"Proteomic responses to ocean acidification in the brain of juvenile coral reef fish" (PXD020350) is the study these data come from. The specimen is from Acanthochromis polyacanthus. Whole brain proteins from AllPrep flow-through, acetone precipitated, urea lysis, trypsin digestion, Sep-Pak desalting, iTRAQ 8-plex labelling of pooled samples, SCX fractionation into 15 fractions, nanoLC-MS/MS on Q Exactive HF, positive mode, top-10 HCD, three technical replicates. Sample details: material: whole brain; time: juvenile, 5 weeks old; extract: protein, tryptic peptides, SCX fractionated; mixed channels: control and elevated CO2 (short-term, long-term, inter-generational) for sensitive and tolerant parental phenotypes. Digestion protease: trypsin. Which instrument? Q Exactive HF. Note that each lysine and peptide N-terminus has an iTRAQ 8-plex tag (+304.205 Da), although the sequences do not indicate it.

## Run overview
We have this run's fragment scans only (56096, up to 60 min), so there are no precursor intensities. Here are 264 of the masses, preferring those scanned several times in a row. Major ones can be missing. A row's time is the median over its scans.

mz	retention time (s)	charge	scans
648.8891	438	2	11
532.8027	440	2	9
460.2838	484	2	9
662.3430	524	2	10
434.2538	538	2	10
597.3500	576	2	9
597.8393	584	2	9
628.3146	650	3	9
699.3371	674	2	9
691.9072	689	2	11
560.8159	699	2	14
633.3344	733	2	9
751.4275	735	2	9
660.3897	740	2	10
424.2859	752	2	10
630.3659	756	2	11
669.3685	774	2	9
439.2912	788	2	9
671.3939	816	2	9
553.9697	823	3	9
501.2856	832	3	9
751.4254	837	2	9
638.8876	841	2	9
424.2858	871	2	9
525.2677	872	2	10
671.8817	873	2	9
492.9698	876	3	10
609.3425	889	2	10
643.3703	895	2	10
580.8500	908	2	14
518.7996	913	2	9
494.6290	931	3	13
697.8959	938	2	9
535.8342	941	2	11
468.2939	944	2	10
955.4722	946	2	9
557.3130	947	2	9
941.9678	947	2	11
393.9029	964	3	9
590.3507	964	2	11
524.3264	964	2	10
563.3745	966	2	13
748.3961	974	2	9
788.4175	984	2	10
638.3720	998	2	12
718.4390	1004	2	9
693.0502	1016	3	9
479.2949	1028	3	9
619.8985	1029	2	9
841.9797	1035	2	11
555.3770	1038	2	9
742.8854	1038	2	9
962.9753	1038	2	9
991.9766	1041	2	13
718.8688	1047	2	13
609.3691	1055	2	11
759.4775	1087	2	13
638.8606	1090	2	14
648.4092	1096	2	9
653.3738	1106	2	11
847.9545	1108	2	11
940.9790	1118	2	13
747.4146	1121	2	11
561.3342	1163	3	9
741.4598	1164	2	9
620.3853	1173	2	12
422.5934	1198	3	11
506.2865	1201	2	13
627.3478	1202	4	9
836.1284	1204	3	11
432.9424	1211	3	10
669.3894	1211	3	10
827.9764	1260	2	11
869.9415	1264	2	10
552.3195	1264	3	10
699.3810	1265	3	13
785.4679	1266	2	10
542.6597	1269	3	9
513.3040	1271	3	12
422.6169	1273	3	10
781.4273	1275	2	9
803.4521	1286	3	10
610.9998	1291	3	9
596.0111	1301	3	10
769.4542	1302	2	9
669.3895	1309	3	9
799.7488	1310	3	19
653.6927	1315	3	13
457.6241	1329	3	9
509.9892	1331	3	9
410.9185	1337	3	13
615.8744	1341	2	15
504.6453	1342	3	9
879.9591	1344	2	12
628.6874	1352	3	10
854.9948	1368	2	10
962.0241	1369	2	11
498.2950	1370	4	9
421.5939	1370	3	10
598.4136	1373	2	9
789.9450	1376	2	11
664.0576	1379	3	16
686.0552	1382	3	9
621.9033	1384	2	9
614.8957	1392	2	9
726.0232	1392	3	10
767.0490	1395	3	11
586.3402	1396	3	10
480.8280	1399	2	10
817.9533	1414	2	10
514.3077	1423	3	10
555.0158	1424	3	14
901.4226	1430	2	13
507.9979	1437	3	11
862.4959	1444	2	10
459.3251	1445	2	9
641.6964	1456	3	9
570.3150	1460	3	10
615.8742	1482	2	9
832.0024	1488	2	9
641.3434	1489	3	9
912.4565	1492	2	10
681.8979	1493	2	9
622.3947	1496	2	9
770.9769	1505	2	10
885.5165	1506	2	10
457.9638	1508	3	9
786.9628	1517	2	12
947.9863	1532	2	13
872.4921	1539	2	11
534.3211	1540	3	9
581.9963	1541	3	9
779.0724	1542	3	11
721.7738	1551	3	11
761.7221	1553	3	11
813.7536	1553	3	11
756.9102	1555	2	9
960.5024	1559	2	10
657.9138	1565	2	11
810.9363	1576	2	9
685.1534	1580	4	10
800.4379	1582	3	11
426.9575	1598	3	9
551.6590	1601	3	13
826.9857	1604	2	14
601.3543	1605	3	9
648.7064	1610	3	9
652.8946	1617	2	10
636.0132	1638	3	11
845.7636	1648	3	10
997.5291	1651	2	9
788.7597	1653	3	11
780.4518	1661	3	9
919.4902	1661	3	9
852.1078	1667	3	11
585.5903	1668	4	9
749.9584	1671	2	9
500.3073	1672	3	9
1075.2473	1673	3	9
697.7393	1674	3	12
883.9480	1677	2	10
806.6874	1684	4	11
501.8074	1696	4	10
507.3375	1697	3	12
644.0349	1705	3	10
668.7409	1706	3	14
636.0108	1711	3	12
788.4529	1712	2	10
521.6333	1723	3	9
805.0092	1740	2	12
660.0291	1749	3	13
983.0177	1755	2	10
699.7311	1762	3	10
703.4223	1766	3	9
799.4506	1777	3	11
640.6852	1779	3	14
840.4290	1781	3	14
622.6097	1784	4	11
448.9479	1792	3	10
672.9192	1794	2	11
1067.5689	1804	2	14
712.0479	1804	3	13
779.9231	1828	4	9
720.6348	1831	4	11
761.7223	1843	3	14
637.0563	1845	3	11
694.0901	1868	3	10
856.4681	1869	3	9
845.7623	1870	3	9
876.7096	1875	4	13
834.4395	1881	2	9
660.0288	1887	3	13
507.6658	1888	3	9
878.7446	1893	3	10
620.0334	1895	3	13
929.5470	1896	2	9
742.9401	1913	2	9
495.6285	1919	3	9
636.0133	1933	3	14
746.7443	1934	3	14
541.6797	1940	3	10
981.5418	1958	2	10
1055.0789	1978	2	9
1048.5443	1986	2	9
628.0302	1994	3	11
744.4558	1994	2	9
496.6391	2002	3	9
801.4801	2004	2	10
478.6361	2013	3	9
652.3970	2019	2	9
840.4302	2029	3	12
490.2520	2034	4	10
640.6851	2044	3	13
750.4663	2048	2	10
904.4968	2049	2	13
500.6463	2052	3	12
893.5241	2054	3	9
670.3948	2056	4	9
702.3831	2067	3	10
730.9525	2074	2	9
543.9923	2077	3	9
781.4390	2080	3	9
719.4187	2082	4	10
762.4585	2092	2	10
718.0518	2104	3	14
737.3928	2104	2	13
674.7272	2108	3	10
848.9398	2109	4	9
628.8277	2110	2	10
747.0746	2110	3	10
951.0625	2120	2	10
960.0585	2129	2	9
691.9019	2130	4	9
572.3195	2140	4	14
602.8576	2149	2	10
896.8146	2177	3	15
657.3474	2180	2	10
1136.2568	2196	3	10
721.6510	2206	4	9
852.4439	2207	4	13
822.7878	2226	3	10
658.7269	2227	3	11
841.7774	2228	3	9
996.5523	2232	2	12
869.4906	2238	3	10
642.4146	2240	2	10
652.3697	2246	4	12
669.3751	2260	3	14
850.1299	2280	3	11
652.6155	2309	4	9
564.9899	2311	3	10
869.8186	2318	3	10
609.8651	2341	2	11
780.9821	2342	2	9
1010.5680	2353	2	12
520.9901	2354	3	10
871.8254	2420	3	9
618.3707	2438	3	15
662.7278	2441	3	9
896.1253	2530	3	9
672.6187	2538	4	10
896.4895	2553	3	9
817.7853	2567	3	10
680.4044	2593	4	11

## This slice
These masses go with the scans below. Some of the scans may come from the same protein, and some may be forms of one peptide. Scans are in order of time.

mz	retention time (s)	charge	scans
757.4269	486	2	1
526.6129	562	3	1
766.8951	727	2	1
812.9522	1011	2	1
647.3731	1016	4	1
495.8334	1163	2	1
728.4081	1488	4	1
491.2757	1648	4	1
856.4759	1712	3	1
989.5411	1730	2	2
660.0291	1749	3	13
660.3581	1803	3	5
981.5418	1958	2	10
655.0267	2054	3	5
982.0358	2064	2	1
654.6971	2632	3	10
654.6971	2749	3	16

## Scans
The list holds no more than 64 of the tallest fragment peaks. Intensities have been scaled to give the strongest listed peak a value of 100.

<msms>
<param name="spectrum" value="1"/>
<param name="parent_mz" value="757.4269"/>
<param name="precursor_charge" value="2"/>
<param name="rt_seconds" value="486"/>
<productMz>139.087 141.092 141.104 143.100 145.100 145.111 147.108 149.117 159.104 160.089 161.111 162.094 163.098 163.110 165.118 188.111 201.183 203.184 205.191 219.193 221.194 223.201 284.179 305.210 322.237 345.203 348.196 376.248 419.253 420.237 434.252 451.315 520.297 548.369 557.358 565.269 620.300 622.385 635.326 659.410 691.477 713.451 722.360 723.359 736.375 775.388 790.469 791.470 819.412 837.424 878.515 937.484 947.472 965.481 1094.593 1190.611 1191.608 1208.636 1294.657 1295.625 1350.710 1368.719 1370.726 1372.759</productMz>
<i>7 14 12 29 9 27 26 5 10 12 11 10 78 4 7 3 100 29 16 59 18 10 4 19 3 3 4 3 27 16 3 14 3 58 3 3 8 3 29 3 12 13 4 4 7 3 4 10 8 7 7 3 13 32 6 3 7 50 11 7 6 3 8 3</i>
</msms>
Labelled peaks:
- y1, 451.315
- y2, 548.369
- y5, 878.515
- y7, 1094.593
- b1, 419.253
- b2, 520.297
- b3, 635.326
- b4, 736.375
- b5, 837.424
- b6, 965.481
- b5-H2O, 819.412
- b6-H2O, 947.472
- a6, 937.484
- intact tag, 305.210
Proposed peptide: NTDTTQPK at M+1
Match probability: 99%
Other contenders: -
Protein: SH3GL interacting endocytic adaptor 1a (A0A3Q1GNX3)

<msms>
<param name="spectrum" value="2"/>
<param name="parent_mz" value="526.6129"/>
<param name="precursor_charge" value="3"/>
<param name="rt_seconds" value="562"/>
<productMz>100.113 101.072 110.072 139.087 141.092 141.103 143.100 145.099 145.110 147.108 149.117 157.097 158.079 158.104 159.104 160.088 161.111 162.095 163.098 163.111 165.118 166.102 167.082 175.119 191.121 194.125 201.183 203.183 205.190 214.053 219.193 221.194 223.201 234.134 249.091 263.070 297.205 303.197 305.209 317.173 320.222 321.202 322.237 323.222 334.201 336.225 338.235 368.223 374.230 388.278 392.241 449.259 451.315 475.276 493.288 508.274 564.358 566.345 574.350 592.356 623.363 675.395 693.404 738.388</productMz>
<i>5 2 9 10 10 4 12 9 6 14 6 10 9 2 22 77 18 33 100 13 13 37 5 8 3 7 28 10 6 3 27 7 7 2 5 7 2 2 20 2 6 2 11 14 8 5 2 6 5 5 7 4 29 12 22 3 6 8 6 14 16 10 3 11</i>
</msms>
Labelled peaks:
- y1, 451.315
- y2, 566.345
- y3, 623.363
- y4, 738.388
- b1, 392.241
- b2, 493.288
- b3, 592.356
- b4, 693.404
- b2-H2O, 475.276
- b3-H2O, 574.350
- b4-H2O, 675.395
- a3, 564.358
- intact tag, 305.209
Proposed peptide: STVTM(+15.99)DGDK
Match probability: 99%
Other contenders: -
Protein: Cellular retinoic acid-binding protein 1 (A0A3Q1GP87)

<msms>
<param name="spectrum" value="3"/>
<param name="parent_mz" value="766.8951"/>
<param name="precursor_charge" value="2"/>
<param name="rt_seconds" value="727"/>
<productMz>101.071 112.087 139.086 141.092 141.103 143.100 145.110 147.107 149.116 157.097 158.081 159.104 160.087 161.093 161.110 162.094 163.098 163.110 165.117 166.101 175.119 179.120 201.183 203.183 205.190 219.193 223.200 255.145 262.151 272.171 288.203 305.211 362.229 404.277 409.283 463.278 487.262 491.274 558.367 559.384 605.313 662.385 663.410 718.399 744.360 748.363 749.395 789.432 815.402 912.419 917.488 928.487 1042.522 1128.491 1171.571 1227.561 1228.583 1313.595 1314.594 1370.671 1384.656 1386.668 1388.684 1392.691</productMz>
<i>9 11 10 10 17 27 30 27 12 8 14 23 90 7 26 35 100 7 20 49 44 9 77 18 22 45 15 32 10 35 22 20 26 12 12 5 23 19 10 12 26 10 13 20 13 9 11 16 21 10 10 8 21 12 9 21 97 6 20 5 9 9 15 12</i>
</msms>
Labelled peaks:
- y1, 175.119
- y2, 272.171
- y4, 487.262
- y6, 744.360
- y7, 815.402
- y8, 928.487
- y9, 1042.522
- y10, 1171.571
- b1, 362.229
- b2, 491.274
- b3, 605.313
- b4, 718.399
- b5, 789.432
- b6, 917.488
- y2-NH3, 255.145
- a2, 463.278
- imm(Q), 101.071
- imm(R-NH3), 112.087
- intact tag, 305.211
Proposed peptide: GENLAQESQPR
Match probability: 90%
Other contenders: -
Protein: Exocyst complex component Sec8 (A0A3Q1EQD3)

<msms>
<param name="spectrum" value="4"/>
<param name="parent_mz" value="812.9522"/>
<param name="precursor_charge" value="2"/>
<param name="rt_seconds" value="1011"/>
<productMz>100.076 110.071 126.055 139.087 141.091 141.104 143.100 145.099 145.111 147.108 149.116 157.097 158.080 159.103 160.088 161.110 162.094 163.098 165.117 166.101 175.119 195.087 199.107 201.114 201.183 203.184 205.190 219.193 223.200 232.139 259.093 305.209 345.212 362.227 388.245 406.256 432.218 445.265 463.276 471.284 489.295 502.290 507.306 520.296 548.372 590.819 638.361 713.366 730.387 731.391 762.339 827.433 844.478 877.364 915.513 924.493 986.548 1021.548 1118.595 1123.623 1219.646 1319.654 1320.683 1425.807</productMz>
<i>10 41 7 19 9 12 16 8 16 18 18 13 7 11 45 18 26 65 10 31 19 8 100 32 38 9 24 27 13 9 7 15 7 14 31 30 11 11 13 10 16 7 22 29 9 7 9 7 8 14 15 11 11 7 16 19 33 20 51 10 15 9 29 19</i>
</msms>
Labelled peaks:
- y1, 175.119
- y6, 730.387
- y7, 827.433
- y8, 924.493
- y9, 1021.548
- y10, 1118.595
- y11, 1219.646
- b1, 406.256
- b2, 507.306
- y6-NH3, 713.366
- b2-H2O, 489.295
Proposed peptide: TTPPPPPPPTYR
Match probability: 99%
Other contenders: -
Protein: SH3GL interacting endocytic adaptor 1a (A0A3Q1GNX3)

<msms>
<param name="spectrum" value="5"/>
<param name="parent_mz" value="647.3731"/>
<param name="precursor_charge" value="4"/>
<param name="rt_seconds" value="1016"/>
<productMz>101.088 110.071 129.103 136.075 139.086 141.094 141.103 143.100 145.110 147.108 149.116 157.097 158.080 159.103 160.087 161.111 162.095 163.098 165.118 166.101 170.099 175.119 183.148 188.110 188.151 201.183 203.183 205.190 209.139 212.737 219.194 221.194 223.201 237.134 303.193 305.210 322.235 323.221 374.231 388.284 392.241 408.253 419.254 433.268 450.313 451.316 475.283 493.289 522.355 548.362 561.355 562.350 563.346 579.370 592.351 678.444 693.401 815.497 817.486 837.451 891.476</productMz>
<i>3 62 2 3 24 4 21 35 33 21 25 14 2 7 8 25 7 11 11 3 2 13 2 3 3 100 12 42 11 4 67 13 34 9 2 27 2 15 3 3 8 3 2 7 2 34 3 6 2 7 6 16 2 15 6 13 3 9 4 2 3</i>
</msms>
Relative to scan 2, this peptide measures about 1008.65 Da heavier. Recurring here: that scan's b1, b2, b3, b4 and y1.
Labelled peaks:
- y1, 451.316
- y2, 579.370
- y3, 678.444
- y4, 815.497
- y4++, 408.253
- b1, 392.241
- b2, 493.289
- b3, 592.351
- b4, 693.401
- y2-NH3, 562.350
- b2-H2O, 475.283
- imm(H), 110.071
- intact tag, 305.210
Proposed peptide: STVTM(+15.99)DGDKLVHVQK
Match probability: 99%
Other contenders: -
Protein: Cellular retinoic acid-binding protein 1 (A0A3Q1GP87)

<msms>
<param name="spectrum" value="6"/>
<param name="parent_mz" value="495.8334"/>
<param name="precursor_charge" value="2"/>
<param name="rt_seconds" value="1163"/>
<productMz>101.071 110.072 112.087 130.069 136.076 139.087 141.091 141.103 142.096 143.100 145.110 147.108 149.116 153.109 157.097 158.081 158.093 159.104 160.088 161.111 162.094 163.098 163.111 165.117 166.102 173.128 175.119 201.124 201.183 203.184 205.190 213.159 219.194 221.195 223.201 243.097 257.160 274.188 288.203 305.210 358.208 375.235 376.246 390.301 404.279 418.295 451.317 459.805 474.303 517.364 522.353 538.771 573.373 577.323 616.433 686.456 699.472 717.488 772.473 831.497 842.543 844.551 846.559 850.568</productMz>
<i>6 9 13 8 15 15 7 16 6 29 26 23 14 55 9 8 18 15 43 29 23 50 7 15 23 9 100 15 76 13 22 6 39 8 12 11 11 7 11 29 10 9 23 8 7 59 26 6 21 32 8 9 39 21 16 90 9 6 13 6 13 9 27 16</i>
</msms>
Labelled peaks: -
Proposed peptide: not identified

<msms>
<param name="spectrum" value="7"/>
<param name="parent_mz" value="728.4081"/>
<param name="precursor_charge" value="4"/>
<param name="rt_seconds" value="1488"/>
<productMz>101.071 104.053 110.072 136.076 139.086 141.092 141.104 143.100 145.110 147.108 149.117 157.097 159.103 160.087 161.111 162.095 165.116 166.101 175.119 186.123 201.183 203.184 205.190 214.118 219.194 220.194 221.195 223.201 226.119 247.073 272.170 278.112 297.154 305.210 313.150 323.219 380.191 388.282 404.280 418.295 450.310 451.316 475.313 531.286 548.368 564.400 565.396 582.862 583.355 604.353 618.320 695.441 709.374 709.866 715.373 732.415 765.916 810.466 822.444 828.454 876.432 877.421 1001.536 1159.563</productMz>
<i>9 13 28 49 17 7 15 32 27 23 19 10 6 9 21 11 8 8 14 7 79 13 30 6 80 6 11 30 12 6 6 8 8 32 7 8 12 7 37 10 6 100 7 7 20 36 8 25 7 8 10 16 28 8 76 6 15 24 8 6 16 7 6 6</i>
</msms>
Labelled peaks:
- y1, 451.316
- y2, 564.400
- y3, 695.441
- y4, 810.466
- b1, 404.280
- b2, 475.313
- b3, 604.353
- b4, 732.415
- b5++, 582.862
- b12++, 1001.536
- internal PQA, 297.154
- imm(Q), 101.071
- imm(M), 104.053
- imm(Y), 136.076
- intact tag, 305.210
Proposed peptide: VAEQKPQATYYNVDMLK
Match probability: 90%
Other contenders: VAEQKPQATYYNVDMIK, 10%
Protein: SH3GL interacting endocytic adaptor 1a (A0A3Q1GNX3)
Apparently also in the isolation window: GKSEYEDILQSNNLPSSATPR, charge 4, m/z 729.39; its peaks: y1 175.119, y2 272.170, y5 531.286, y6 618.320, y7 715.373, y8 828.454

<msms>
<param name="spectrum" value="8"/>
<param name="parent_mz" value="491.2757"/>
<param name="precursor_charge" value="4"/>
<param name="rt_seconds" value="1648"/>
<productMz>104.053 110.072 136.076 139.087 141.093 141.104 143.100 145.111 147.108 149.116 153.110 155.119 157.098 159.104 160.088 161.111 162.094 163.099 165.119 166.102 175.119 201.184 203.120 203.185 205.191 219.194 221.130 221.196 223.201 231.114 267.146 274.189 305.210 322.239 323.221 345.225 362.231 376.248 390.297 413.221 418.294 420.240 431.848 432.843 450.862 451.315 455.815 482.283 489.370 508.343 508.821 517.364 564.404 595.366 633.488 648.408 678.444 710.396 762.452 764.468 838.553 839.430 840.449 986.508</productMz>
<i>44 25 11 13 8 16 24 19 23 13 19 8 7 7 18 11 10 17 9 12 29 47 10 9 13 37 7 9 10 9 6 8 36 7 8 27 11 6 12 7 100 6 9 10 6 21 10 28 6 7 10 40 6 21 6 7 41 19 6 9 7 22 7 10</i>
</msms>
Labelled peaks:
- y1, 175.119
- y2, 274.189
- y3, 345.225
- y4, 482.283
- y5, 595.366
- y6, 710.396
- y7, 839.430
- y8, 986.508
- b1, 418.294
- b2, 517.364
- b3, 648.408
- b4, 762.452
- a1, 390.297
- a2, 489.370
- imm(M), 104.053
- imm(H), 110.072
- intact tag, 305.210
Proposed peptide: LVMNLTFEDIHAVR
Match probability: 99%
Other contenders: -
Protein: Cellular retinoic acid-binding protein 1 (A0A3Q1GP87)

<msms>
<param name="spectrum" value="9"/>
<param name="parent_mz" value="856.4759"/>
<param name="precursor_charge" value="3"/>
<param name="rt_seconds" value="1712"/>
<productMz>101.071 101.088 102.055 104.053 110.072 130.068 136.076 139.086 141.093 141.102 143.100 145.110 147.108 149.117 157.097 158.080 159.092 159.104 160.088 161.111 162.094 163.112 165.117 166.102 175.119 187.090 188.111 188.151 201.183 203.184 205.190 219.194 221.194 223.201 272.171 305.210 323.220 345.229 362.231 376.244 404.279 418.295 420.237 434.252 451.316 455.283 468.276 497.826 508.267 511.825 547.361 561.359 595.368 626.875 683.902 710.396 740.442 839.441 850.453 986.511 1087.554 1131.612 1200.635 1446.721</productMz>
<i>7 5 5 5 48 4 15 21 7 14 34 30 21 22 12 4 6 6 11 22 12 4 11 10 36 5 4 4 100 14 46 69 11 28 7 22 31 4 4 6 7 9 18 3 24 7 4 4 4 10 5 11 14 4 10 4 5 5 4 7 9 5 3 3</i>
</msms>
Labelled peaks:
- y1, 175.119
- y3, 345.229
- y5, 595.368
- y6, 710.396
- y7, 839.441
- y8, 986.511
- y9, 1087.554
- y10, 1200.635
- b1, 420.237
- b3++, 455.283
- b4++, 511.825
- b5++, 561.359
- b6++, 626.875
- b7++, 683.902
- b8++, 740.442
- imm(E), 102.055
- imm(M), 104.053
- imm(H), 110.072
- intact tag, 305.210
Proposed peptide: DGKLVMNLTFEDIHAVR at M+1
Match probability: 98%
Other contenders: -
Protein: Cellular retinoic acid-binding protein 1 (A0A3Q1GP87)

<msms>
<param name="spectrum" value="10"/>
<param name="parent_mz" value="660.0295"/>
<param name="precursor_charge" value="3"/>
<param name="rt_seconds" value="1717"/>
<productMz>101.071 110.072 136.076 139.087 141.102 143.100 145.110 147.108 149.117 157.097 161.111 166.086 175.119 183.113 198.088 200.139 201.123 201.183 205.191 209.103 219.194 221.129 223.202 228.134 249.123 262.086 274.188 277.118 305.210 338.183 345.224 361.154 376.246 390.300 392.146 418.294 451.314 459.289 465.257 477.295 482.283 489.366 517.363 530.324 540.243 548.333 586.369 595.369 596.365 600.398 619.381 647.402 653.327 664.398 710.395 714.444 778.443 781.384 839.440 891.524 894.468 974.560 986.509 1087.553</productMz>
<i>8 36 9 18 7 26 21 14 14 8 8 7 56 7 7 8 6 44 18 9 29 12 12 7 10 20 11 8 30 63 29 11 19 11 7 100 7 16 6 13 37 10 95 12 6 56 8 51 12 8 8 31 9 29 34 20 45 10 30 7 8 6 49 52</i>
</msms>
Compared with scan 8, the neutral mass is about 15.99 Da heavier. Recurring here: scan 8's y1, y2, y3, y4, y5, y6, y7 and y8. Shifted by that mass: scan 8's b3 to 664.398, b4 to 778.443.
Labelled peaks:
- y1, 175.119
- y2, 274.188
- y3, 345.224
- y4, 482.283
- y5, 595.369
- y6, 710.395
- y7, 839.440
- y8, 986.509
- y9, 1087.553
- b1, 418.294
- b2, 517.363
- b3, 664.398
- b4, 778.443
- b5, 891.524
- y4-NH3, 465.257
- b3-CH4SO, 600.398
- b4-CH4SO, 714.444
- b6-H2O, 974.560
- a1, 390.300
- a2, 489.366
- internal NL-CO, 200.139
- internal HA, 209.103
- internal TF-CO, 221.129
- internal NL, 228.134
- internal TF, 249.123
- internal M(+15.99)N, 262.086
- internal FE, 277.118
- internal VM(+15.99)N, 361.154
- internal FED, 392.146
- imm(H), 110.072
- intact tag, 305.210
Proposed peptide: LVM(+15.99)NLTFEDIHAVR
Match probability: 99%
Other contenders: -
Protein: Cellular retinoic acid-binding protein 1 (A0A3Q1GP87)

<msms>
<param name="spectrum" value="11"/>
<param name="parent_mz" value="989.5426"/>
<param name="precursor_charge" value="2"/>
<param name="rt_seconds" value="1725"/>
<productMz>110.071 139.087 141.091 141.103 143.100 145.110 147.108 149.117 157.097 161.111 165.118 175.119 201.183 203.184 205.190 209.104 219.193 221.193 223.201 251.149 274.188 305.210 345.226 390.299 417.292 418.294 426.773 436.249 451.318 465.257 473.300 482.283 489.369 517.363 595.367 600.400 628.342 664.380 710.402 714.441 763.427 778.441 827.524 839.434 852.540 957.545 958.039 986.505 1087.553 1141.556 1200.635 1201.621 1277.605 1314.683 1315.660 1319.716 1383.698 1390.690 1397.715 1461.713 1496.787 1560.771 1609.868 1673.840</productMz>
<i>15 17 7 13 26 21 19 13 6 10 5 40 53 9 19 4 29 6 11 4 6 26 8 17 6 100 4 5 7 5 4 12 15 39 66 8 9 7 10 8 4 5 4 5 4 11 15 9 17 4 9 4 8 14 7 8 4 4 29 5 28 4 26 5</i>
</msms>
The same neutral mass as scan 10, at another charge and at about the same time. Shared peaks include scan 10's y2, y3, y4, y5, y6, y7, y8 and y9.
Labelled peaks:
- y1, 175.119
- y2, 274.188
- y3, 345.226
- y4, 482.283
- y5, 595.367
- y6, 710.402
- y7, 839.434
- y8, 986.505
- y9, 1087.553
- y10, 1200.635
- y11, 1314.683
- y12, 1461.713
- y13, 1560.771
- b1, 418.294
- b2, 517.363
- b4, 778.441
- b9, 1383.698
- b10, 1496.787
- y4-NH3, 465.257
- y12-CH4SO, 1397.715
- b3-CH4SO, 600.400
- b4-CH4SO, 714.441
- b5-CH4SO, 827.524
- b9-CH4SO, 1319.716
- a1, 390.299
- a2, 489.369
- p-CH4SO++, 957.545
- internal HA, 209.104
- internal IH, 251.149
- imm(H), 110.071
- intact tag, 305.210
- p-CH4SO++ iso1, 958.039
Proposed peptide: LVM(+15.99)NLTFEDIHAVR
Match probability: 99%
Other contenders: -
Protein: Cellular retinoic acid-binding protein 1 (A0A3Q1GP87)

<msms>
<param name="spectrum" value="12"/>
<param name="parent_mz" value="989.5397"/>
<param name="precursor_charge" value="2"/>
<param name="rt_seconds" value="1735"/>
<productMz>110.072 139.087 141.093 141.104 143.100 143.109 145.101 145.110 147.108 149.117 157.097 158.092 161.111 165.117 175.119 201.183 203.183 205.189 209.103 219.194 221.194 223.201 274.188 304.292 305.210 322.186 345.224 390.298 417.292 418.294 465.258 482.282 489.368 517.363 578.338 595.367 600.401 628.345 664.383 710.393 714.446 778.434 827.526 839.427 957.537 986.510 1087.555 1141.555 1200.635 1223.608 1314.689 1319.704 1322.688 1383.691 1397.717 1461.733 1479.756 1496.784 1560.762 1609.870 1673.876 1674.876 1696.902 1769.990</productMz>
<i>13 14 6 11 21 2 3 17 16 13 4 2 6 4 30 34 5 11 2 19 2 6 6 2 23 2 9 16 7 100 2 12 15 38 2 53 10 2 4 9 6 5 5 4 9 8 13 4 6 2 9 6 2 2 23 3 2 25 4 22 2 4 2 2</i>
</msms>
Same neutral mass as scan 10, at another charge and at about the same time. Shared peaks include that scan's y2, y3, y4, y5, y6, y7, y8 and y9.
Labelled peaks:
- y1, 175.119
- y2, 274.188
- y3, 345.224
- y4, 482.282
- y5, 595.367
- y6, 710.393
- y7, 839.427
- y8, 986.510
- y9, 1087.555
- y10, 1200.635
- y11, 1314.689
- y12, 1461.733
- y13, 1560.762
- b1, 418.294
- b2, 517.363
- b4, 778.434
- b9, 1383.691
- b10, 1496.784
- y1-NH3, 158.092
- y4-NH3, 465.258
- y5-NH3, 578.338
- y12-CH4SO, 1397.717
- b3-CH4SO, 600.401
- b4-CH4SO, 714.446
- b5-CH4SO, 827.526
- b10-NH3, 1479.756
- a1, 390.298
- a2, 489.368
- p-CH4SO++, 957.537
- internal HA, 209.103
- internal IHA, 322.186
- imm(H), 110.072
- intact tag, 305.210
Proposed peptide: LVM(+15.99)NLTFEDIHAVR
Match probability: 99%
Other contenders: -
Protein: Cellular retinoic acid-binding protein 1 (A0A3Q1GP87)

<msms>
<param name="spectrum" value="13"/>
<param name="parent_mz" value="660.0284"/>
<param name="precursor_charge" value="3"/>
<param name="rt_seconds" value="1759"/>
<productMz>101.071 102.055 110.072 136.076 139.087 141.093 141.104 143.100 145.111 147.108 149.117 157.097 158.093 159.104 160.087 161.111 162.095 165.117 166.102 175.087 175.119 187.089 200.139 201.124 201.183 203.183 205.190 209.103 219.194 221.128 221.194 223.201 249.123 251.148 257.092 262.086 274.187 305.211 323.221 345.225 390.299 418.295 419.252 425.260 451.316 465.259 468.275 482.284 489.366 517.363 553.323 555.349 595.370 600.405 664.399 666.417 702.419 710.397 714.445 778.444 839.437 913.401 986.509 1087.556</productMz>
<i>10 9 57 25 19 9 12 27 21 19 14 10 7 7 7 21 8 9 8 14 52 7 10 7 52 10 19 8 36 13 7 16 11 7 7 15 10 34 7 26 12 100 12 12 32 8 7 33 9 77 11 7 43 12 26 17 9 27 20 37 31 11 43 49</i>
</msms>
The same neutral mass as scan 12, at another charge and at about the same time. Shared peaks include that scan's y2, y3, y4, y5, y6, y7, y8 and y9.
Labelled peaks:
- y1, 175.119
- y2, 274.187
- y3, 345.225
- y4, 482.284
- y5, 595.370
- y6, 710.397
- y7, 839.437
- y8, 986.509
- y9, 1087.556
- b1, 418.295
- b2, 517.363
- b3, 664.399
- b4, 778.444
- y1-NH3, 158.093
- y4-NH3, 465.259
- b3-CH4SO, 600.405
- b4-CH4SO, 714.445
- a1, 390.299
- a2, 489.366
- internal HA, 209.103
- internal TF-CO, 221.128
- internal TF, 249.123
- internal IH, 251.148
- internal M(+15.99)N, 262.086
- imm(E), 102.055
- imm(H), 110.072
- intact tag, 305.211
Proposed peptide: LVM(+15.99)NLTFEDIHAVR
Match probability: 99%
Other contenders: -
Protein: Cellular retinoic acid-binding protein 1 (A0A3Q1GP87)

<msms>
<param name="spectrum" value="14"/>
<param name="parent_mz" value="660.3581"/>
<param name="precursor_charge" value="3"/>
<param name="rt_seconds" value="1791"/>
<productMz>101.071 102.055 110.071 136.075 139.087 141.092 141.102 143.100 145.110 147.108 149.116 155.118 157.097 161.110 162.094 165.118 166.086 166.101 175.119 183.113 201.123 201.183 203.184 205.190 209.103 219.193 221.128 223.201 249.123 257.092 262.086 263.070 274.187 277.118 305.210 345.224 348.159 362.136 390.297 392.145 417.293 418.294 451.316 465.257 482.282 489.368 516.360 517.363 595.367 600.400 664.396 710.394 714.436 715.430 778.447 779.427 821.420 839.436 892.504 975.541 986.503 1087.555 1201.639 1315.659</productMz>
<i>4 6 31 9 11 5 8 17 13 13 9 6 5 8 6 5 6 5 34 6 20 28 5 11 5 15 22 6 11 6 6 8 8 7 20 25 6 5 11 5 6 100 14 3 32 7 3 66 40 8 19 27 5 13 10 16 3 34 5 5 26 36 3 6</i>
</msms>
Relative to scan 11, the neutral mass is about 0.98 Da heavier. The peaks in common include that scan's y2, y3, y4, y5, y6, y7, y8 and y9. Moved by the same mass: scan 11's b4 to 779.427, y11 to 1315.659.
Labelled peaks:
- y1, 175.119
- y2, 274.187
- y3, 345.224
- y4, 482.282
- y5, 595.367
- y6, 710.394
- y7, 839.436
- y8, 986.503
- y9, 1087.555
- y11, 1315.659
- b1, 418.294
- b2, 517.363
- b3, 664.396
- b4, 779.427
- b5, 892.504
- y4-NH3, 465.257
- y7-H2O, 821.420
- b3-CH4SO, 600.400
- b4-CH4SO, 715.430
- b6-H2O, 975.541
- a1, 390.297
- a2, 489.368
- internal HA, 209.103
- internal TF-CO, 221.128
- internal TF, 249.123
- internal M(+15.99)N(+0.98), 263.070
- internal FE, 277.118
- internal VM(+15.99)N(+0.98), 362.136
- internal FED, 392.145
- imm(E), 102.055
- imm(H), 110.071
- intact tag, 305.210
Proposed peptide: LVM(+15.99)N(+0.98)LTFEDIHAVR
Match probability: 98%
Other contenders: -
Protein: Cellular retinoic acid-binding protein 1 (A0A3Q1GP87)

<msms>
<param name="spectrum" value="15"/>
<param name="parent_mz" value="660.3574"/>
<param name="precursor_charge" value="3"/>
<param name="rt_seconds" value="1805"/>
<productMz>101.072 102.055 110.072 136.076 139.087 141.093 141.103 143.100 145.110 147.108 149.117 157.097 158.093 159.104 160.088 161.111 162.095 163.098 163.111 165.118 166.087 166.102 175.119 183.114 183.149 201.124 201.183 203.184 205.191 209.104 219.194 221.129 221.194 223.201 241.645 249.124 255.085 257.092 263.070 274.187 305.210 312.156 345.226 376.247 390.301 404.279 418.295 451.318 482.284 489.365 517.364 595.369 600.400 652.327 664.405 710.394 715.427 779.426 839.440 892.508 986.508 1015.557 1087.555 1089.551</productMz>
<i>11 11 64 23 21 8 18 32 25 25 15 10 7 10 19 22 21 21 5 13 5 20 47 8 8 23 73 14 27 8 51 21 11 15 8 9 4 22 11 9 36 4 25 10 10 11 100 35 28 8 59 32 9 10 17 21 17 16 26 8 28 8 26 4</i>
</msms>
The same precursor as scan 14 and at about the same time. Shared peaks include that scan's y2, y3, y4, y5, y6, y7, y8 and y9.
Labelled peaks:
- y1, 175.119
- y2, 274.187
- y3, 345.226
- y4, 482.284
- y4++, 241.645
- y5, 595.369
- y6, 710.394
- y7, 839.440
- y8, 986.508
- y9, 1087.555
- b1, 418.295
- b2, 517.364
- b3, 664.405
- b4, 779.426
- b5, 892.508
- y1-NH3, 158.093
- b3-CH4SO, 600.400
- b4-CH4SO, 715.427
- a1, 390.301
- a2, 489.365
- internal HA, 209.104
- internal TF-CO, 221.129
- internal TF, 249.124
- internal M(+15.99)N(+0.98), 263.070
- imm(E), 102.055
- imm(H), 110.072
- intact tag, 305.210
Proposed peptide: LVM(+15.99)N(+0.98)LTFEDIHAVR
Match probability: 99%
Other contenders: -
Protein: Cellular retinoic acid-binding protein 1 (A0A3Q1GP87)

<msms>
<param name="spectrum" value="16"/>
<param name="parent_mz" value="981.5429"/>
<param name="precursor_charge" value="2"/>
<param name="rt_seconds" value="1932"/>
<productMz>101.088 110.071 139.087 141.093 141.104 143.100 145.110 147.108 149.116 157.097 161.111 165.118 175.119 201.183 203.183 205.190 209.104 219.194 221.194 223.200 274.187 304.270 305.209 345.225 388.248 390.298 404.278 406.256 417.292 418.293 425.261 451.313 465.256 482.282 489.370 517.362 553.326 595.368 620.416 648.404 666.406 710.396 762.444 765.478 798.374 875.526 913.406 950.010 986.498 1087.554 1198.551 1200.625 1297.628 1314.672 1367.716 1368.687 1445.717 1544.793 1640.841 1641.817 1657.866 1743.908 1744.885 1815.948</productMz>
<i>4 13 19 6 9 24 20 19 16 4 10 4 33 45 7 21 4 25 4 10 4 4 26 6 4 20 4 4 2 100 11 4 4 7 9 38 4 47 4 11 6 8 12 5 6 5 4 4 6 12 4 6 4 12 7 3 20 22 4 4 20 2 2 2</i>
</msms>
Same neutral mass as scan 8, at another charge, but 5 min later. The peaks in common include that scan's b4, y1, y2, y3, y4, y5, y6 and y8.
Labelled peaks:
- y1, 175.119
- y2, 274.187
- y3, 345.225
- y4, 482.282
- y5, 595.368
- y6, 710.396
- y8, 986.498
- y9, 1087.554
- y10, 1200.625
- y11, 1314.672
- y12, 1445.717
- y13, 1544.793
- b1, 418.293
- b2, 517.362
- b3, 648.404
- b4, 762.444
- b5, 875.526
- b9, 1367.716
- y4-NH3, 465.256
- y11-NH3, 1297.628
- a1, 390.298
- a2, 489.370
- a3, 620.416
- internal HA, 209.104
- imm(H), 110.071
- intact tag, 305.209
Proposed peptide: LVMNLTFEDIHAVR
Match probability: 99%
Other contenders: -
Protein: Cellular retinoic acid-binding protein 1 (A0A3Q1GP87)

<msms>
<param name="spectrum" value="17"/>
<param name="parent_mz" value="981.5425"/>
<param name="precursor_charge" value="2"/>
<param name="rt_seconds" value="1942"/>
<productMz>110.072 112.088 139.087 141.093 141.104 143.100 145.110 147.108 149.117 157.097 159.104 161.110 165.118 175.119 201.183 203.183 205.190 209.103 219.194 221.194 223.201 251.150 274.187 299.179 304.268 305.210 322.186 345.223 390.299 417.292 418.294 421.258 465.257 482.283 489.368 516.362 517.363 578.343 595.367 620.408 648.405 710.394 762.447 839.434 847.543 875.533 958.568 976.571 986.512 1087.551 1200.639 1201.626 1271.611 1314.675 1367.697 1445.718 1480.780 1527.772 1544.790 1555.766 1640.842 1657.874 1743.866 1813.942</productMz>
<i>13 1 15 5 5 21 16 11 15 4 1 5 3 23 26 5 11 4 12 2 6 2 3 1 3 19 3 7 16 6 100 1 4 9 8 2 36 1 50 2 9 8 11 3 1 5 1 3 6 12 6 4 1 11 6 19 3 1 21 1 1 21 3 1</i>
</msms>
The same precursor as scan 16 and at about the same time. The peaks in common include that scan's y5, y6, y8, y9, y10, y11, y12 and y13.
Labelled peaks:
- y1, 175.119
- y2, 274.187
- y3, 345.223
- y4, 482.283
- y5, 595.367
- y6, 710.394
- y7, 839.434
- y8, 986.512
- y9, 1087.551
- y10, 1200.639
- y11, 1314.675
- y12, 1445.718
- y13, 1544.790
- b1, 418.294
- b2, 517.363
- b3, 648.405
- b4, 762.447
- b5, 875.533
- b6, 976.571
- y4-NH3, 465.257
- y5-NH3, 578.343
- y13-NH3, 1527.772
- b6-H2O, 958.568
- a1, 390.299
- a2, 489.368
- a3, 620.408
- internal HA, 209.103
- internal IH, 251.150
- internal IHA, 322.186
- internal IHAV, 421.258
- imm(H), 110.072
- imm(R-NH3), 112.088
- intact tag, 305.210
Proposed peptide: LVMNLTFEDIHAVR
Match probability: 99%
Other contenders: -
Protein: Cellular retinoic acid-binding protein 1 (A0A3Q1GP87)

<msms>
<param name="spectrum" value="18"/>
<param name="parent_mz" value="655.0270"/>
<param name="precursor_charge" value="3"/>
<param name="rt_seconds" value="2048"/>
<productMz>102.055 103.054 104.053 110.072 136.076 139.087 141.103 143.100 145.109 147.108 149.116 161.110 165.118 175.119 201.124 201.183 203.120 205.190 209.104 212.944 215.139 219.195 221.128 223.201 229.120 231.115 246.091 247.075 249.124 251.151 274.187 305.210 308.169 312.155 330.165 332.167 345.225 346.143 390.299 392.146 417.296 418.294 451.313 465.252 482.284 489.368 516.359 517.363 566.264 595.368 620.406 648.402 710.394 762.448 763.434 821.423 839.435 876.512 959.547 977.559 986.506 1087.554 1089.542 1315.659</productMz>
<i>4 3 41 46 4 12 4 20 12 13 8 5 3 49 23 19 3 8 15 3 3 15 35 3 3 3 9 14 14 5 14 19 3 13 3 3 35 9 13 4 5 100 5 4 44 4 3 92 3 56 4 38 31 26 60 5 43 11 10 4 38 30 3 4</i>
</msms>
Against scan 8, the neutral mass is about 0.99 Da heavier. Shared peaks include scan 8's y1, y2, y3, y4, y5, y6, y7 and y8. Moved by the same mass: scan 8's b4 to 763.434.
Labelled peaks:
- y1, 175.119
- y2, 274.187
- y3, 345.225
- y4, 482.284
- y5, 595.368
- y6, 710.394
- y7, 839.435
- y8, 986.506
- y9, 1087.554
- y11, 1315.659
- b1, 418.294
- b2, 517.363
- b3, 648.402
- b4, 763.434
- b5, 876.512
- b6, 977.559
- y4-NH3, 465.252
- y7-H2O, 821.423
- b6-H2O, 959.547
- a1, 390.299
- a2, 489.368
- a3, 620.406
- internal N(+0.98)L-CO, 201.124
- internal VM-CO, 203.120
- internal HA, 209.104
- internal LT, 215.139
- internal TF-CO, 221.128
- internal N(+0.98)L, 229.120
- internal VM, 231.115
- internal MN(+0.98), 247.075
- internal TF, 249.124
- internal IH, 251.151
- internal HAV, 308.169
- internal N(+0.98)LT-H2O, 312.155
- internal N(+0.98)LT, 330.165
- internal VMN(+0.98), 346.143
- internal FED, 392.146
- imm(E), 102.055
- imm(M), 104.053
- imm(H), 110.072
- intact tag, 305.210
Proposed peptide: LVMN(+0.98)LTFEDIHAVR
Match probability: 98%
Other contenders: -
Protein: Cellular retinoic acid-binding protein 1 (A0A3Q1GP87)

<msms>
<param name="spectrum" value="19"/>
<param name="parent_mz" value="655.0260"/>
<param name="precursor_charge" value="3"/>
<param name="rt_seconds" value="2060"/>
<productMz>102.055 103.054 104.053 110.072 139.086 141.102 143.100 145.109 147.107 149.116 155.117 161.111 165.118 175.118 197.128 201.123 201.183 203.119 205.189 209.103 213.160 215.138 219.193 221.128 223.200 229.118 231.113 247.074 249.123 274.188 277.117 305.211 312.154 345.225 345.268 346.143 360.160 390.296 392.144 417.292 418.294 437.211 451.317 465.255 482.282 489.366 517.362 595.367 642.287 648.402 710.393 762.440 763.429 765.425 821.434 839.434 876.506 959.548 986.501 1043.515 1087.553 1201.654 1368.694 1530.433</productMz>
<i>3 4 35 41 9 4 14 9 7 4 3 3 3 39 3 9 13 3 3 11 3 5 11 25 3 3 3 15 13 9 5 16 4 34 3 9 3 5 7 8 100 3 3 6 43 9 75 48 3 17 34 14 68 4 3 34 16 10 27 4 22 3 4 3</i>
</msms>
The same precursor as scan 18 and at about the same time. Shared peaks include scan 18's y2, y3, y4, y5, y6, y7, y8 and y9.
Labelled peaks:
- y1, 175.118
- y2, 274.188
- y3, 345.225
- y4, 482.282
- y5, 595.367
- y6, 710.393
- y7, 839.434
- y8, 986.501
- y9, 1087.553
- b1, 418.294
- b2, 517.362
- b3, 648.402
- b4, 763.429
- b5, 876.506
- b9, 1368.694
- y4-NH3, 465.255
- y7-H2O, 821.434
- b6-H2O, 959.548
- a1, 390.296
- a2, 489.366
- internal LT-H2O, 197.128
- internal N(+0.98)L-CO, 201.123
- internal HA, 209.103
- internal LT, 215.138
- internal TF-CO, 221.128
- internal N(+0.98)L, 229.118
- internal TF-H2O, 231.113
- internal MN(+0.98), 247.074
- internal TF, 249.123
- internal FE, 277.117
- internal VMN(+0.98), 346.143
- internal MN(+0.98)L, 360.160
- internal FED, 392.144
- internal DIHA, 437.211
- imm(E), 102.055
- imm(M), 104.053
- imm(H), 110.072
- intact tag, 305.211
Proposed peptide: LVMN(+0.98)LTFEDIHAVR
Match probability: 99%
Other contenders: -
Protein: Cellular retinoic acid-binding protein 1 (A0A3Q1GP87)

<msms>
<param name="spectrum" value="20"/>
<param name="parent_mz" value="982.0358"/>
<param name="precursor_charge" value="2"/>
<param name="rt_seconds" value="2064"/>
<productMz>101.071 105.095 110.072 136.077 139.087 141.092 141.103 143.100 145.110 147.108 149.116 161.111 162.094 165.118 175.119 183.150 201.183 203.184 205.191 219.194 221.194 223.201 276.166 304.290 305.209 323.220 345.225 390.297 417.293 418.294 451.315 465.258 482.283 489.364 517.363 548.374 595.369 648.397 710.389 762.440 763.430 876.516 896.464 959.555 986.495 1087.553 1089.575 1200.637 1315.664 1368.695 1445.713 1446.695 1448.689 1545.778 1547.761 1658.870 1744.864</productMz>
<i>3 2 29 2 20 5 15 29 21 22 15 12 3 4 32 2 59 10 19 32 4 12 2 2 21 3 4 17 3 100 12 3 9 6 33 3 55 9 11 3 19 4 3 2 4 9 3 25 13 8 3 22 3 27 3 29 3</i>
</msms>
Same neutral mass as scan 19, in a different charge state and at about the same time. Shared peaks include scan 19's b9, y1, y3, y4, y5, y6, y8 and y9.
Labelled peaks:
- y1, 175.119
- y3, 345.225
- y4, 482.283
- y5, 595.369
- y6, 710.389
- y8, 986.495
- y9, 1087.553
- y10, 1200.637
- y11, 1315.664
- y12, 1446.695
- y13, 1545.778
- b1, 418.294
- b2, 517.363
- b3, 648.397
- b4, 763.430
- b5, 876.516
- b9, 1368.695
- y4-NH3, 465.258
- b6-H2O, 959.555
- a1, 390.297
- a2, 489.364
- imm(H), 110.072
Proposed peptide: LVMN(+0.98)LTFEDIHAVR
Match probability: 99%
Other contenders: -
Protein: Cellular retinoic acid-binding protein 1 (A0A3Q1GP87)

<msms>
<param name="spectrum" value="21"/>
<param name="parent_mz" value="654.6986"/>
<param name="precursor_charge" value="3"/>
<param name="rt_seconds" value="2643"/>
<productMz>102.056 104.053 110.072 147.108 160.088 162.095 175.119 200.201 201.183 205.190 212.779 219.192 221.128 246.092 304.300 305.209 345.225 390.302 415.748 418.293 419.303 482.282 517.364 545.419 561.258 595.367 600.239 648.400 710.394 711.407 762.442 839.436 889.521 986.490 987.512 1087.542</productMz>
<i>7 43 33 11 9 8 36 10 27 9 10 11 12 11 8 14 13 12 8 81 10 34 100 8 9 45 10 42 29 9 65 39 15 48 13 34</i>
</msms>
The same neutral mass as scan 8, at another charge, but 17 min later. The peaks in common include scan 8's b4, y1, y3, y4, y5, y6, y7 and y8.
Labelled peaks:
- y1, 175.119
- y3, 345.225
- y4, 482.282
- y5, 595.367
- y6, 710.394
- y7, 839.436
- y8, 986.490
- y9, 1087.542
- b1, 418.293
- b2, 517.364
- b3, 648.400
- b4, 762.442
- a1, 390.302
- internal MN, 246.092
- imm(E), 102.056
- imm(M), 104.053
- imm(H), 110.072
Proposed peptide: LVMNLTFEDIHAVR
Match probability: 99%
Other contenders: -
Protein: Cellular retinoic acid-binding protein 1 (A0A3Q1GP87)

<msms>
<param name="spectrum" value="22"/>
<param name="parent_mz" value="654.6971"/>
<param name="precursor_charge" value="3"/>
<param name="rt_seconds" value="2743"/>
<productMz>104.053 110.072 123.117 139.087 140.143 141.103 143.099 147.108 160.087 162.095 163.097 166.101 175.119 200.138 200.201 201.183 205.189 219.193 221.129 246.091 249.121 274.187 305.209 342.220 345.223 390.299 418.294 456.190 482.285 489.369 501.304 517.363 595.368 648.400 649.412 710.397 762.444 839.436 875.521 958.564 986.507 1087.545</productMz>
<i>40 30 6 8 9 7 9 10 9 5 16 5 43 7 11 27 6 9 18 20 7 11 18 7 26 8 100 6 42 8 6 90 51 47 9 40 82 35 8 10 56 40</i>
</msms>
Same neutral mass as scan 17, at another charge, but 13 min later. Recurring here: that scan's y2, y3, y4, y5, y6, y7, y8 and y9.
Labelled peaks:
- y1, 175.119
- y2, 274.187
- y3, 345.223
- y4, 482.285
- y5, 595.368
- y6, 710.397
- y7, 839.436
- y8, 986.507
- y9, 1087.545
- b1, 418.294
- b2, 517.363
- b3, 648.400
- b4, 762.444
- b5, 875.521
- b6-H2O, 958.564
- a1, 390.299
- a2, 489.369
- internal TF-CO, 221.129
- internal MN, 246.091
- internal TF, 249.121
- imm(M), 104.053
- imm(H), 110.072
- intact tag, 305.209
Proposed peptide: LVMNLTFEDIHAVR
Match probability: 99%
Other contenders: -
Protein: Cellular retinoic acid-binding protein 1 (A0A3Q1GP87)

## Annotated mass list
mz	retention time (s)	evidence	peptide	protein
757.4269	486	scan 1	NTDTTQPK at M+1	SH3GL interacting endocytic adaptor 1a (A0A3Q1GNX3)
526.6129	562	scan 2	STVTM(+15.99)DGDK	Cellular retinoic acid-binding protein 1 (A0A3Q1GP87)
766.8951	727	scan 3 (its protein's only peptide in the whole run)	GENLAQESQPR	Exocyst complex component Sec8 (A0A3Q1EQD3) (rests on one peptide)
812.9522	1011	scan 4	TTPPPPPPPTYR	SH3GL interacting endocytic adaptor 1a (A0A3Q1GNX3)
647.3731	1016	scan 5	STVTM(+15.99)DGDKLVHVQK	Cellular retinoic acid-binding protein 1 (A0A3Q1GP87)
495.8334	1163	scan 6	unknown	-
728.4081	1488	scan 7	VAEQKPQATYYNVDMLK	SH3GL interacting endocytic adaptor 1a (A0A3Q1GNX3)
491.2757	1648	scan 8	LVMNLTFEDIHAVR	Cellular retinoic acid-binding protein 1 (A0A3Q1GP87)
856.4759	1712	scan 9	DGKLVMNLTFEDIHAVR at M+1	Cellular retinoic acid-binding protein 1 (A0A3Q1GP87)
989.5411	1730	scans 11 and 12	LVM(+15.99)NLTFEDIHAVR	Cellular retinoic acid-binding protein 1 (A0A3Q1GP87)
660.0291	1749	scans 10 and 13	LVM(+15.99)NLTFEDIHAVR	Cellular retinoic acid-binding protein 1 (A0A3Q1GP87)
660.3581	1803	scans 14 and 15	LVM(+15.99)N(+0.98)LTFEDIHAVR	Cellular retinoic acid-binding protein 1 (A0A3Q1GP87)
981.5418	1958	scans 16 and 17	LVMNLTFEDIHAVR	Cellular retinoic acid-binding protein 1 (A0A3Q1GP87)
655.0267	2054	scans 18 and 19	LVMN(+0.98)LTFEDIHAVR	Cellular retinoic acid-binding protein 1 (A0A3Q1GP87)
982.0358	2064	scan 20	LVMN(+0.98)LTFEDIHAVR	Cellular retinoic acid-binding protein 1 (A0A3Q1GP87)
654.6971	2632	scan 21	LVMNLTFEDIHAVR	Cellular retinoic acid-binding protein 1 (A0A3Q1GP87)
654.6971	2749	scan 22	LVMNLTFEDIHAVR	Cellular retinoic acid-binding protein 1 (A0A3Q1GP87)

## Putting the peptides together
- Scans 1, 4 and 7: 3 peptides of SH3GL interacting endocytic adaptor 1a (A0A3Q1GNX3). These scans cover residues 330-337, 356-367 and 633-649 of its 802 residues.
- Scans 2, 5, 8, 9, 10, 11, 12, 13, 14, 15, 16, 17, 18, 19, 20, 21 and 22: 4 peptides of Cellular retinoic acid-binding protein 1 (A0A3Q1GP87). These scans cover residues 83-97 and 111-127 of its 132 residues.